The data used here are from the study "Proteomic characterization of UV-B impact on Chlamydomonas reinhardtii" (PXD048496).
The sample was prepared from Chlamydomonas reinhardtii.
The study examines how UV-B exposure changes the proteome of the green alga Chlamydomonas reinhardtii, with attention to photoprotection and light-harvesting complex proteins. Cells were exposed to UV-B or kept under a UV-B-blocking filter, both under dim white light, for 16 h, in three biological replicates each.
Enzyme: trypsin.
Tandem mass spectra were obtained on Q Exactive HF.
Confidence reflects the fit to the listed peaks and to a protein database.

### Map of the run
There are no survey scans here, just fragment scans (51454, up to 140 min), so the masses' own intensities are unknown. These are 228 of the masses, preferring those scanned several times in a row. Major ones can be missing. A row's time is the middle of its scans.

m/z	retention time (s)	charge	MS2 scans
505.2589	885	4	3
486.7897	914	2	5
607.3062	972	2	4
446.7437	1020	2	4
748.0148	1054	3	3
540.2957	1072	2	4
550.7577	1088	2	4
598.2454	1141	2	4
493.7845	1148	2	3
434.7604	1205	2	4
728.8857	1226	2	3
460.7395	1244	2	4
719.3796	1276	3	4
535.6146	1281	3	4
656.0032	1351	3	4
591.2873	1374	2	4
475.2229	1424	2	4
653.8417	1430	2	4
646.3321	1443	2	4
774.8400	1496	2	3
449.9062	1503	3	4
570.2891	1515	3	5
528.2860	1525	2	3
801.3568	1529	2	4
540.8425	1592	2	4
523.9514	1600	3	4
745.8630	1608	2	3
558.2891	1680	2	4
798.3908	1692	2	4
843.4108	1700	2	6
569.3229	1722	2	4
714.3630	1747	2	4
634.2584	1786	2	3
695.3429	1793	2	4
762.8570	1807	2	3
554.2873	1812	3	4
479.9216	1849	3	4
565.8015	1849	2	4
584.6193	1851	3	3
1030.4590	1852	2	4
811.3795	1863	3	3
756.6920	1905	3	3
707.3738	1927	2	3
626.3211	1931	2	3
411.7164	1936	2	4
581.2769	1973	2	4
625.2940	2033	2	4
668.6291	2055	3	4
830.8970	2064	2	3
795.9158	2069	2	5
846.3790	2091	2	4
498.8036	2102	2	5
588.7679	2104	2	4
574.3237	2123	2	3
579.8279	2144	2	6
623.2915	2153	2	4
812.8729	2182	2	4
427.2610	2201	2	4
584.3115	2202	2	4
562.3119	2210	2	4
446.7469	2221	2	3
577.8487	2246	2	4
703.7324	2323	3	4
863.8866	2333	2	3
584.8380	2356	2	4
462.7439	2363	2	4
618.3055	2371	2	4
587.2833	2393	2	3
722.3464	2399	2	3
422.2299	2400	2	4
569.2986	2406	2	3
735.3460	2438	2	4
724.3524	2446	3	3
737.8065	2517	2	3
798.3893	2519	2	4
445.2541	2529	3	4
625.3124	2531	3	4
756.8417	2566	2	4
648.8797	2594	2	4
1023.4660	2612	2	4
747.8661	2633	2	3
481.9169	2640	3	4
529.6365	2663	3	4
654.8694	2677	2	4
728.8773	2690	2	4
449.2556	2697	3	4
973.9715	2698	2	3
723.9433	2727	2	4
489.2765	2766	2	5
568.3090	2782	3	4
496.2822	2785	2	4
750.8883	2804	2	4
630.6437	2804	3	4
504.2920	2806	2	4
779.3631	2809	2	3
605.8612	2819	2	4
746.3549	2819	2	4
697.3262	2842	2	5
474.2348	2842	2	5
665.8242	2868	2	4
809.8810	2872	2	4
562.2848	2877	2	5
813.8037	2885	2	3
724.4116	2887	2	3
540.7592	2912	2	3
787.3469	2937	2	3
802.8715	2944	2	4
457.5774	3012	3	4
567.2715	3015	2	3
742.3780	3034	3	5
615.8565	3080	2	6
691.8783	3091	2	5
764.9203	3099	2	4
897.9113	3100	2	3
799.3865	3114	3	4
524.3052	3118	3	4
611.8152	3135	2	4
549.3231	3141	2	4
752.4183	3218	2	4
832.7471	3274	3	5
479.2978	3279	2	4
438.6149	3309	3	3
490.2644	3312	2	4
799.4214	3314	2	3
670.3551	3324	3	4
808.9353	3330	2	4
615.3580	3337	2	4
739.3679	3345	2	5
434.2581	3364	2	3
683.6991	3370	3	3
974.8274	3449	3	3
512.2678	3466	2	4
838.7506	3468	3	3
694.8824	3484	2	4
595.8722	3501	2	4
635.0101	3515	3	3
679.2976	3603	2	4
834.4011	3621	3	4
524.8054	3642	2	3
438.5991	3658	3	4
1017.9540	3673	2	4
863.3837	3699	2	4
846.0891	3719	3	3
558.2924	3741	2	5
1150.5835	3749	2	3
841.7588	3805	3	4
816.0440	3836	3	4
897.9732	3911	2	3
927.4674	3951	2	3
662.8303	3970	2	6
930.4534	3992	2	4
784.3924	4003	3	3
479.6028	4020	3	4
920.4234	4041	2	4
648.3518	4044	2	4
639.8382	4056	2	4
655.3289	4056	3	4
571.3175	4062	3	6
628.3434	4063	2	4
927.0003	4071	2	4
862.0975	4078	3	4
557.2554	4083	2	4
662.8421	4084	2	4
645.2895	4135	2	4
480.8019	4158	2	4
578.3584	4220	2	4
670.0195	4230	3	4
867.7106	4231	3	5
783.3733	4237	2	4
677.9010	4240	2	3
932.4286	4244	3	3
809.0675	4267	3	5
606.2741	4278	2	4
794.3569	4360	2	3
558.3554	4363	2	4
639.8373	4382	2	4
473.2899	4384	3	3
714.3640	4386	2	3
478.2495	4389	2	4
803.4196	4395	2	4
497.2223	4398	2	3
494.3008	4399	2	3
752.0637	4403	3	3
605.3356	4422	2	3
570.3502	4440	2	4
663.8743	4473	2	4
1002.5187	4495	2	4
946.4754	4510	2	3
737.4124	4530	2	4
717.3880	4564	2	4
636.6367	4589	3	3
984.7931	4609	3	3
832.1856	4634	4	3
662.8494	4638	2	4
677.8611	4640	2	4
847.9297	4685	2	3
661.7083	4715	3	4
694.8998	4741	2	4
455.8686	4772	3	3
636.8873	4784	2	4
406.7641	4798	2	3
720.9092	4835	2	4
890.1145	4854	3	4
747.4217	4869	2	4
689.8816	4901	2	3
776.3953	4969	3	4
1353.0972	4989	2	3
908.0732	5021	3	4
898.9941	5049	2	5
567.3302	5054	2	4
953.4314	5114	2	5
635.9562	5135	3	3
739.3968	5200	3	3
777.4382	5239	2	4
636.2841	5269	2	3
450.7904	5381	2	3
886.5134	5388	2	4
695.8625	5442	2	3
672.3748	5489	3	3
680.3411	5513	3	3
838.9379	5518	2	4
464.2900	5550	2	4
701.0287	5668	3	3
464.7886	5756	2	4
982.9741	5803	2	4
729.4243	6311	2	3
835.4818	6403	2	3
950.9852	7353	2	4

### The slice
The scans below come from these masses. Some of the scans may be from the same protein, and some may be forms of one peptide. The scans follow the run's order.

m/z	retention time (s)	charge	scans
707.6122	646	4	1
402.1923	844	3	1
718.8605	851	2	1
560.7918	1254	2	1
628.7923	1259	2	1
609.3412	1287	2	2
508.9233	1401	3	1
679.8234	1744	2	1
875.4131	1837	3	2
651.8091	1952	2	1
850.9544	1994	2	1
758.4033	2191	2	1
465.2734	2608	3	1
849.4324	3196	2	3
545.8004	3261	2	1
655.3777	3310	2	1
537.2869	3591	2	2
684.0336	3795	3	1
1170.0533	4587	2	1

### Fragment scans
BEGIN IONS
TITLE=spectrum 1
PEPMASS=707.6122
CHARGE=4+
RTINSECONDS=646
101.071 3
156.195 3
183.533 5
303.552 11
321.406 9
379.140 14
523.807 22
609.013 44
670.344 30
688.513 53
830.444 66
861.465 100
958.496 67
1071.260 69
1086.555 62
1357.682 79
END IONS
Proposed peptide: ARPVTQAHPPSSQQQQQQGGLQTAQR (prob. 60%)
Ions assigned: 101.071 = Imm-Q, 670.344 = b13-H2O²⁺, 830.444 = y8, 861.465 = b8, 958.496 = y9, 1086.555 = y10, 1357.682 = b13

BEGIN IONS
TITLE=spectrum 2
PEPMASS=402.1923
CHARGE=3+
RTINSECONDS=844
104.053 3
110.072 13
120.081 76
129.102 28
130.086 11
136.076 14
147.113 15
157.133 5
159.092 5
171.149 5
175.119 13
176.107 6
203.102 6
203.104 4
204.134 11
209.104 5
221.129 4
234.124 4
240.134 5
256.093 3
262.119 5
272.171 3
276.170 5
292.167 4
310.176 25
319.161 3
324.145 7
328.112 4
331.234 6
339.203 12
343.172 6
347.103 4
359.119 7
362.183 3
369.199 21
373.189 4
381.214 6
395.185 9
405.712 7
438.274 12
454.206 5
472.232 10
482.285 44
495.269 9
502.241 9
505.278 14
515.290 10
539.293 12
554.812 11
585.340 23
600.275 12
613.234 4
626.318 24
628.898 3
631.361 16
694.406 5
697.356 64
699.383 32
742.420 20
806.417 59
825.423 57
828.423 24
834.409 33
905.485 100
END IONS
Proposed peptide: FNDENFKYK (prob. 99%)
Ions assigned: 120.081 = Imm-F, 129.102 = y1-H2O, 130.086 = y1-NH3, 136.076 = Imm-Y, 147.113 = y1, 234.124 = a2, 262.119 = b2, 292.167 = y2-H2O, 310.176 = y2, 359.119 = int. NDE, 405.712 = y6-H2O²⁺, 438.274 = y3, 472.232 = y7²⁺, 585.340 = y4, 699.383 = y5, 828.423 = y6

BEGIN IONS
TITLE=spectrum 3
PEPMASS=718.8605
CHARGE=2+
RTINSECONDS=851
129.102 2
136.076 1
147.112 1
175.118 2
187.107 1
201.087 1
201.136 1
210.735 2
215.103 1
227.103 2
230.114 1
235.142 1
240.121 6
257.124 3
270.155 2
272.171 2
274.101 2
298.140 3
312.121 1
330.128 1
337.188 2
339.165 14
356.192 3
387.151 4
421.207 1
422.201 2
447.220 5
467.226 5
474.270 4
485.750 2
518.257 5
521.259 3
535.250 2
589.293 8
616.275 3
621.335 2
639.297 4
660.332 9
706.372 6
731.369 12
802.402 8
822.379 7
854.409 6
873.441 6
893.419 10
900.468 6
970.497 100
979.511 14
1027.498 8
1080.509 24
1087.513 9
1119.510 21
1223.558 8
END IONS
Proposed peptide: (pyro)-QVQQPAAAAAAGGGEK (prob. 99%)
Ions assigned: 129.102 = y1-H2O, 147.112 = y1, 257.124 = int. QQ, 339.165 = b3, 356.192 = int. VQQ, 447.220 = y5, 467.226 = b4, 485.750 = y12²⁺, 518.257 = y6, 589.293 = y7, 660.332 = y8, 731.369 = y9, 802.402 = y10, 873.441 = y11, 970.497 = y12, 1087.513 = b13-NH3

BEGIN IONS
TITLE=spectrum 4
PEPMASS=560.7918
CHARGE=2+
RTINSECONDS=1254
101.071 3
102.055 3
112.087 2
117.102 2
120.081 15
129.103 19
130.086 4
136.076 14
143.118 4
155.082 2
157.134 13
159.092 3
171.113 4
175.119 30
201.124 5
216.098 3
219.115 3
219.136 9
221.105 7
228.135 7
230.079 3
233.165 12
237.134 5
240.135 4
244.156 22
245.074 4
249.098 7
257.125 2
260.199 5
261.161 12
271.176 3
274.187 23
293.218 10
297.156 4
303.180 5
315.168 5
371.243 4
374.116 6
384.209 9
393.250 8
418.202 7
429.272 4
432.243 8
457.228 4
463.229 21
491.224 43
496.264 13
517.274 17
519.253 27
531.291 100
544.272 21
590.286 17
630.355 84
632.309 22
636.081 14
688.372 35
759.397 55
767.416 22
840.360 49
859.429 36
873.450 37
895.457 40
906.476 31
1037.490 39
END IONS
Proposed peptide: (pyro)-QIEHVINER (prob. 98%)
Ions assigned: 101.071 = Imm-Q, 102.055 = Imm-E, 112.087 = Imm-R-NH3, 175.119 = y1, 384.209 = y6²⁺, 418.202 = y3, 463.229 = a4, 491.224 = b4, 496.264 = y8-H2O²⁺, 531.291 = y4, 590.286 = b5, 630.355 = y5, 767.416 = y6

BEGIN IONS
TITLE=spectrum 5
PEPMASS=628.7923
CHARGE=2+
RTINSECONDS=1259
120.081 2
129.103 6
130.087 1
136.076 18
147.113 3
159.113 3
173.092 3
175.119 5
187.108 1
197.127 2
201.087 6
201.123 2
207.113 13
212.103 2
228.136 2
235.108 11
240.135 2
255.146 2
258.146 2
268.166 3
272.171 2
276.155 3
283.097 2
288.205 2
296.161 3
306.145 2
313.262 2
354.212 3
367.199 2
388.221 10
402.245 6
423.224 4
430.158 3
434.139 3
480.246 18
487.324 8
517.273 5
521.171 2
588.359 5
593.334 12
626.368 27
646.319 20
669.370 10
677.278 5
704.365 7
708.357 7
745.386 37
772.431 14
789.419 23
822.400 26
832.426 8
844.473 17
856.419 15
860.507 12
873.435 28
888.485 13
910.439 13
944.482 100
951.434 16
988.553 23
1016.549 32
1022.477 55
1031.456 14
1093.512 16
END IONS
Proposed peptide: YAAENDLGFEK (prob. 99%)
Ions assigned: 120.081 = Imm-F, 129.103 = y1-H2O, 130.087 = y1-NH3, 136.076 = Imm-Y, 147.113 = y1, 207.113 = a2, 235.108 = b2, 258.146 = y2-H2O, 276.155 = y2, 306.145 = b3, 423.224 = y3, 430.158 = int. AEND, 480.246 = y4, 593.334 = y5, 708.357 = y6, 822.400 = y7, 951.434 = y8, 1022.477 = y9, 1093.512 = y10

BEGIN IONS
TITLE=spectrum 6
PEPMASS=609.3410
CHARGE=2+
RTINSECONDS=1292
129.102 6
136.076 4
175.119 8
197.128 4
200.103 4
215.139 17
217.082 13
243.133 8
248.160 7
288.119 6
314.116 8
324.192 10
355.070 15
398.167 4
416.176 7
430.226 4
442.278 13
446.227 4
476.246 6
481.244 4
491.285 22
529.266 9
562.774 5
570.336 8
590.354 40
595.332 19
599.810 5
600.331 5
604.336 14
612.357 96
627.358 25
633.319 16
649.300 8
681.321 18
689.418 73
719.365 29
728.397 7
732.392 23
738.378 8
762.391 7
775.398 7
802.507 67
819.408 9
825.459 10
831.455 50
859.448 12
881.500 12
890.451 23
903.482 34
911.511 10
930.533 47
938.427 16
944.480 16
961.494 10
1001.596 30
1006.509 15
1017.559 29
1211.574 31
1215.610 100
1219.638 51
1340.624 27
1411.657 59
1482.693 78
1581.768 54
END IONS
Proposed peptide: TDAQLVVGSVTK (prob. 99%)
Ions assigned: 129.102 = y1-H2O, 217.082 = b2, 248.160 = y2, 288.119 = b3, 398.167 = b4-H2O, 416.176 = b4, 491.285 = y5, 529.266 = b5, 590.354 = y6, 600.331 = p-H2O²⁺, 689.418 = y7, 802.507 = y8, 1001.596 = y10

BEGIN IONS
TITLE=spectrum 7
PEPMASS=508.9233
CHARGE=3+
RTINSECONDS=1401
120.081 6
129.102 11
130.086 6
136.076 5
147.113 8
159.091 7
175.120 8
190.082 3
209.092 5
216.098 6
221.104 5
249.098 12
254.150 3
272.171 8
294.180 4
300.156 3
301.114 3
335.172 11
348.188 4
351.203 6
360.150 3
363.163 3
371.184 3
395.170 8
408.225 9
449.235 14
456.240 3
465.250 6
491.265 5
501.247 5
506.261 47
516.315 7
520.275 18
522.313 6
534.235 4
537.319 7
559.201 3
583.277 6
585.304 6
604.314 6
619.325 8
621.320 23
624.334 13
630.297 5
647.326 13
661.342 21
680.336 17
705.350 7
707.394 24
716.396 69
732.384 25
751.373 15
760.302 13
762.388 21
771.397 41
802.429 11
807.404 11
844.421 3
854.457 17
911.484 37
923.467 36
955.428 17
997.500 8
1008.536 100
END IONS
Proposed peptide: ASDGSVPGFGQLHPR (prob. 99%)
Ions assigned: 120.081 = Imm-F, 175.120 = y1, 254.150 = int. VPG, 272.171 = y2, 456.240 = y8²⁺, 522.313 = y4, 707.394 = y6, 854.457 = y7, 911.484 = y8, 1008.536 = y9

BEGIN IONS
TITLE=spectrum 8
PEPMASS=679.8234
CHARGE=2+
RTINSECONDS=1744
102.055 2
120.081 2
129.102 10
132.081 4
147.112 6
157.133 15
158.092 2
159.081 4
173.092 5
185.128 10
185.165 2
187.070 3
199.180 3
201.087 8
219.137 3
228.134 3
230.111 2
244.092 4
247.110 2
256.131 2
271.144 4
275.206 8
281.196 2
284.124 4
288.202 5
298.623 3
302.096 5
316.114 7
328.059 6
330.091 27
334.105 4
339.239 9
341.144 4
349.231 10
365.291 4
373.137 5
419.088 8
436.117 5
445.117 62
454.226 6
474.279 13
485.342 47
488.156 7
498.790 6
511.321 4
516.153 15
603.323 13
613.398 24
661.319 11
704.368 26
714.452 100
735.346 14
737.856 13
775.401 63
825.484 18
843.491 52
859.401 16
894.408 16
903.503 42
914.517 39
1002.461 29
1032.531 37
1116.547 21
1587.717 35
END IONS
Proposed peptide: C(pyrocam)WDAETGAPIKK (prob. 75%)
Ions assigned: 102.055 = Imm-E, 129.102 = y1-H2O, 147.112 = y1, 173.092 = int. AE-CO, 187.070 = int. DA, 201.087 = int. AE, 230.111 = int. TGA, 275.206 = y2, 302.096 = a2, 316.114 = int. DAE, 330.091 = b2, 339.239 = int. PIK, 445.117 = b3, 485.342 = y4, 488.156 = a4, 516.153 = b4, 613.398 = y6, 714.452 = y7, 825.484 = y8-H2O, 843.491 = y8, 914.517 = y9

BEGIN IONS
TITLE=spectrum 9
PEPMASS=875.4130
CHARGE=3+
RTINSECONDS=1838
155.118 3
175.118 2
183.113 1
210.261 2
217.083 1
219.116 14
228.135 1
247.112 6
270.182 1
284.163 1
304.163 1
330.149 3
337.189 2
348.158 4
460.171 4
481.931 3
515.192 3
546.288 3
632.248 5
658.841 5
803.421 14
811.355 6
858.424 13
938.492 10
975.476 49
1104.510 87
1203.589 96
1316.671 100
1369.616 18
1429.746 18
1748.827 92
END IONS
Proposed peptide: M(ox)VTATDDQTTDIIVEGDKEEIER (prob. 99%)
Ions assigned: 175.118 = y1, 183.113 = b2-CH4SO, 217.083 = int. TD, 219.116 = a2, 247.112 = b2, 284.163 = b3-CH4SO, 304.163 = y2, 330.149 = b3-H2O, 348.158 = b3, 460.171 = int. TDDQ, 546.288 = y4, 658.841 = y11²⁺, 803.421 = y6, 975.476 = y8, 1104.510 = y9, 1203.589 = y10, 1316.671 = y11, 1429.746 = y12

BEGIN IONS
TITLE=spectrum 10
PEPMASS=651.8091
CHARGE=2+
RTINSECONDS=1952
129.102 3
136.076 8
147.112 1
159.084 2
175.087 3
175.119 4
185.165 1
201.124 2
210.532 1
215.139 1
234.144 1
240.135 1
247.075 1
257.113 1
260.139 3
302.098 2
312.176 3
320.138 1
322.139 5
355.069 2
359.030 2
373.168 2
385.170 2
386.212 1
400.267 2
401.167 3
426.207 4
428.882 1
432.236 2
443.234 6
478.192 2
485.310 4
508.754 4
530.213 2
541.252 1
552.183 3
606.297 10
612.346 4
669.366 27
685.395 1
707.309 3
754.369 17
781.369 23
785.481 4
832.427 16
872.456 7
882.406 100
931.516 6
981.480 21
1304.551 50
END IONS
Proposed peptide: TGYVTGYEAWR (prob. 99%)
Ions assigned: 136.076 = Imm-Y, 175.119 = y1, 201.124 = int. VT, 322.139 = b3, 432.236 = y3, 707.309 = y5-NH3, 781.369 = y6, 882.406 = y7, 981.480 = y8

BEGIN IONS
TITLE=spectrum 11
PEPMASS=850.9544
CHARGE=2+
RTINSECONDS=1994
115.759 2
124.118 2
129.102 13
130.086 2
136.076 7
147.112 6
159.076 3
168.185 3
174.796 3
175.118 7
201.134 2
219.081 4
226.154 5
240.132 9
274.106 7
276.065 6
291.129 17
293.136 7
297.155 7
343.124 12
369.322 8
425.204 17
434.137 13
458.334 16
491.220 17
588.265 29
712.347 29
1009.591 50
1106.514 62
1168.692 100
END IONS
Proposed peptide: SADC(cam)VAQGQVQVVVLK (prob. 90%)
Ions assigned: 129.102 = y1-H2O, 130.086 = y1-NH3, 147.112 = y1, 159.076 = b2, 274.106 = b3, 434.137 = b4, 458.334 = y4, 1168.692 = y11

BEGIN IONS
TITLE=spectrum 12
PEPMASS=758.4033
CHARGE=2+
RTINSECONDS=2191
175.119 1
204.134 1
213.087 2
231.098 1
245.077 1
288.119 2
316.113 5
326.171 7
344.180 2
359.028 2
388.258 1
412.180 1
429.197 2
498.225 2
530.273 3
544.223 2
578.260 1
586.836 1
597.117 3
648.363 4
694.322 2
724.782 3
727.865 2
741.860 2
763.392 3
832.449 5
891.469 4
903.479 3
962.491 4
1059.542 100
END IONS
Proposed peptide: ETLLPAQDITSATR (prob. 99%)
Ions assigned: 175.119 = y1, 213.087 = b2-H2O, 231.098 = b2, 326.171 = b3-H2O, 344.180 = b3, 412.180 = int. PAQD, 530.273 = y10²⁺, 648.363 = y6, 763.392 = y7, 891.469 = y8, 962.491 = y9, 1059.542 = y10

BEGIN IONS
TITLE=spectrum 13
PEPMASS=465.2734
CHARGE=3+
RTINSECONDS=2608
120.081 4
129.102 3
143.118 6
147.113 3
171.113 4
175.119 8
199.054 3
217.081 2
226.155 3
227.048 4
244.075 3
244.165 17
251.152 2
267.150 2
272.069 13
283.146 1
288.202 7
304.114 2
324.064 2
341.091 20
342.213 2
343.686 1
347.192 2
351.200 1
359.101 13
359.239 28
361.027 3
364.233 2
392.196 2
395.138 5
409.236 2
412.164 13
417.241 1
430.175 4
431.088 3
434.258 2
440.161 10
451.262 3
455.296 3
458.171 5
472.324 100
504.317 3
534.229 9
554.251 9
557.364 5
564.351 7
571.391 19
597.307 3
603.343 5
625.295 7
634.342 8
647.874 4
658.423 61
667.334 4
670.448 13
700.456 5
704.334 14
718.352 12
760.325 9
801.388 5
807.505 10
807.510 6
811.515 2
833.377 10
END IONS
Proposed peptide: VASESLHLLSLPK (prob. 90%)
Ions assigned: 129.102 = y1-H2O, 143.118 = a2, 147.113 = y1, 171.113 = b2, 226.155 = y2-H2O, 244.165 = y2, 504.317 = y9²⁺, 557.364 = y5, 603.343 = y11-H2O²⁺, 647.874 = y12²⁺, 670.448 = y6, 807.510 = y7

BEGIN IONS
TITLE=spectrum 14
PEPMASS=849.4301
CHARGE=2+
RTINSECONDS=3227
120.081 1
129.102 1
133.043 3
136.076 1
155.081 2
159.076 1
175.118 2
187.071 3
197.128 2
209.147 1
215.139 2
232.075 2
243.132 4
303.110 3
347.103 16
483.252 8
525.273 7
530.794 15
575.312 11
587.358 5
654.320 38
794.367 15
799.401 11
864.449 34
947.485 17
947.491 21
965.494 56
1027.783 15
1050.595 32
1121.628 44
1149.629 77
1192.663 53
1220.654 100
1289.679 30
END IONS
Proposed peptide: GDRPVEPITIAAC(cam)GEL (prob. 90%)
Ions assigned: 133.043 = Imm-C(cam), 159.076 = int. GE-CO, 187.071 = int. GE, 197.128 = int. PV, 215.139 = int. IT, 232.075 = int. AC(cam), 243.132 = y2-H2O, 303.110 = int. AAC(cam), 483.252 = b9²⁺, 525.273 = b5, 530.794 = b10-H2O²⁺, 575.312 = b11²⁺, 654.320 = b6, 864.449 = b8, 947.485 = y9, 947.491 = b9-H2O, 965.494 = b9, 1121.628 = a11, 1149.629 = b11, 1192.663 = a12, 1220.654 = b12

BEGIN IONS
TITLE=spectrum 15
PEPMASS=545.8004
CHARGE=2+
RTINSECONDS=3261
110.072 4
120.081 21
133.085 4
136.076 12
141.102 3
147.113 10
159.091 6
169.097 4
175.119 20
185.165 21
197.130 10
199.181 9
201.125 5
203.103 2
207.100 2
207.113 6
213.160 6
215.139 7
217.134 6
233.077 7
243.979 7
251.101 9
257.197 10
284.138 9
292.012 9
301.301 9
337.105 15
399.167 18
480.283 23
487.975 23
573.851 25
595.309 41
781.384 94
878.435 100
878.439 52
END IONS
Proposed peptide: IVPWDGYLK (prob. 99%)
Ions assigned: 136.076 = Imm-Y, 147.113 = y1, 159.091 = Imm-W, 185.165 = a2, 197.130 = int. VP, 213.160 = b2, 284.138 = int. PW, 399.167 = int. PWD, 480.283 = y4, 595.309 = y5, 781.384 = y6, 878.439 = y7

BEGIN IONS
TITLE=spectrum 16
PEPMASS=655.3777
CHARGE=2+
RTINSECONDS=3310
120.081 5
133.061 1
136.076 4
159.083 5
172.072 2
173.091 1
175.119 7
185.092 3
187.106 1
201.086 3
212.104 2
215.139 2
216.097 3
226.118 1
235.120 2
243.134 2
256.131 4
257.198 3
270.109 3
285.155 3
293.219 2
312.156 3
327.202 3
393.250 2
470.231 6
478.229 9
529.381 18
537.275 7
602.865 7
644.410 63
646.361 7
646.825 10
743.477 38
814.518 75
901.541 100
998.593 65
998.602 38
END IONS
Proposed peptide: (pyro)-QLSPSAVDLLKR (prob. 99%)
Ions assigned: 175.119 = y1, 185.092 = int. SP, 256.131 = int. PSA, 312.156 = b3, 478.229 = b5-H2O, 529.381 = y4, 644.410 = y5, 743.477 = y6, 814.518 = y7, 901.541 = y8, 998.602 = y9

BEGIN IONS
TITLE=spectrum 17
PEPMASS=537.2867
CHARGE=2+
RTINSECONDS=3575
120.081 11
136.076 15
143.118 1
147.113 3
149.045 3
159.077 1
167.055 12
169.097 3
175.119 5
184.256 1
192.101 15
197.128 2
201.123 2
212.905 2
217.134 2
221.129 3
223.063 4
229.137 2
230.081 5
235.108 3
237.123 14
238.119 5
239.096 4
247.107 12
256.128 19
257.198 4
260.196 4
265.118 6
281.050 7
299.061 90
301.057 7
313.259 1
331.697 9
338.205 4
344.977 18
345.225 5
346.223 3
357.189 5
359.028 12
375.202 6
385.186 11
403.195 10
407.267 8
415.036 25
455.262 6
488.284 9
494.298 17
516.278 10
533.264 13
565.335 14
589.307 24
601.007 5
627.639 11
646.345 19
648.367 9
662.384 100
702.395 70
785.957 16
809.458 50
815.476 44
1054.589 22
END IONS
Proposed peptide: YTFPASFLK (prob. 99%)
Ions assigned: 120.081 = Imm-F, 136.076 = Imm-Y, 147.113 = y1, 237.123 = a2, 238.119 = int. PAS-H2O, 247.107 = b2-H2O, 256.128 = int. PAS, 260.196 = y2, 265.118 = b2, 331.697 = y6²⁺, 403.195 = int. FPAS, 407.267 = y3, 494.298 = y4, 516.278 = int. PASFL, 565.335 = y5, 662.384 = y6, 809.458 = y7

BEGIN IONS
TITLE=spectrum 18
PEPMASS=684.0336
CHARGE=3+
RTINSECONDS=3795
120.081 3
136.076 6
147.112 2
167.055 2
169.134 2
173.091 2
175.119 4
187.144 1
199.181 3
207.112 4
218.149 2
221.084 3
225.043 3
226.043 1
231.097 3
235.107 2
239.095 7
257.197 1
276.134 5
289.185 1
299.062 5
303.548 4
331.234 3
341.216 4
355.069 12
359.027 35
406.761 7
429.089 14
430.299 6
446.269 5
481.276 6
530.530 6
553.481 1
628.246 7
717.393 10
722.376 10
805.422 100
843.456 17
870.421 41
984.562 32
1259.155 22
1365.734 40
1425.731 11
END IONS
Proposed peptide: AYTGPVAAATYDGPTALVLAK (prob. 90%)
Ions assigned: 136.076 = Imm-Y, 147.112 = y1, 207.112 = a2, 218.149 = y2, 235.107 = b2, 331.234 = y3, 406.761 = y8²⁺, 430.299 = y4, 984.562 = y10

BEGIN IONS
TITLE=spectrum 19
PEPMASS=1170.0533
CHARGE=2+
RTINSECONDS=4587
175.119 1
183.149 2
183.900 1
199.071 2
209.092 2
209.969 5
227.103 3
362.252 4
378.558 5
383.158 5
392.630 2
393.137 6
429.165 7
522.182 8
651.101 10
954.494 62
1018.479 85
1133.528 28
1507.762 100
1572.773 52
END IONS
Proposed peptide: EPDSEPLPEVLDPEIEDM(ox)IR (prob. 90%)
Ions assigned: 175.119 = y1, 209.092 = b2-H2O, 227.103 = b2, 429.165 = b4, 954.494 = y8-CH4SO, 1018.479 = y8, 1133.528 = y9, 1507.762 = y13-CH4SO

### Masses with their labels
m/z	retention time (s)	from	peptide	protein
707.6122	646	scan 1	ARPVTQAHPPSSQQQQQQGGLQTAQR (uncertain)	Uncharacterized protein (A0A2K3DI58), if the peptide is right
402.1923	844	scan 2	FNDENFKYK	Peptidyl-prolyl cis-trans isomerase (A8JDL5)
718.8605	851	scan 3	(pyro)-QVQQPAAAAAAGGGEK	Glycerol-3-phosphate acyltransferase (H9CTH0)
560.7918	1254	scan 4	(pyro)-QIEHVINER	CPKG1
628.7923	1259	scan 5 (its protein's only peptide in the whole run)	YAAENDLGFEK	Photosystem II reaction center Psb28 protein (A8III5) (rests on one peptide)
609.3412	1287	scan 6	TDAQLVVGSVTK	Uncharacterized protein (A0A2K3DMA3)
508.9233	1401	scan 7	ASDGSVPGFGQLHPR	Ppx1
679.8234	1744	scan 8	C(pyrocam)WDAETGAPIKK (uncertain)	Uncharacterized protein (A0A2K3DMA3), if the peptide is right
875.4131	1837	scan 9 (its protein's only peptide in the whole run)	M(ox)VTATDDQTTDIIVEGDKEEIER	CCB1 (A5H8H8) (rests on one peptide)
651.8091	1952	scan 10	TGYVTGYEAWR	MEKHLA domain-containing protein (A0A2K3DY23)
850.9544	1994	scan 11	SADC(cam)VAQGQVQVVVLK	CPKG1
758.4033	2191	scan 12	ETLLPAQDITSATR	Tim44-like domain-containing protein (A0A2K3CTI6)
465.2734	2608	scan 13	VASESLHLLSLPK	CPKG1
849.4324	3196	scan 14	GDRPVEPITIAAC(cam)GEL	Peptidyl-prolyl cis-trans isomerase (A8JDL5)
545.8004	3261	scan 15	IVPWDGYLK	Glycerol-3-phosphate acyltransferase (H9CTH0)
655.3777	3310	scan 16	(pyro)-QLSPSAVDLLKR	Uncharacterized protein (A0A2K3DI58)
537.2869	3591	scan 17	YTFPASFLK	GMP phosphodiesterase delta subunit domain-containing protein (A8JFW5)
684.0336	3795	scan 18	AYTGPVAAATYDGPTALVLAK	Tim44-like domain-containing protein (A0A2K3CTI6)
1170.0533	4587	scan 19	EPDSEPLPEVLDPEIEDM(ox)IR	GMP phosphodiesterase delta subunit domain-containing protein (A8JFW5)

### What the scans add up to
- Scans 2 and 14: 2 peptides of Peptidyl-prolyl cis-trans isomerase (CHLRE_12g495951v5, A8JDL5). These scans cover residues 118-126 and 185-200 of its 200 residues.
- Scans 3 and 15: 2 peptides of Glycerol-3-phosphate acyltransferase (CHLRE_06g273250v5, H9CTH0). These scans cover residues 374-382 and 412-427 of its 456 residues.
- Scans 4, 11 and 13: 3 peptides of cGMP-dependent protein kinase (CPKG1, Q695H0). These scans cover residues 382-397, 514-526 and 744-752 of its 1027 residues.
- Scans 12 and 18: 2 peptides of Tim44-like domain-containing protein (CHLRE_16g660800v5, A0A2K3CTI6). These scans cover residues 137-171 of its 407 residues.
- Scans 17 and 19: 2 peptides of GMP phosphodiesterase delta subunit domain-containing protein (CHLRE_07g356400v5, A8JFW5). These scans cover residues 52-71 and 75-83 of its 183 residues.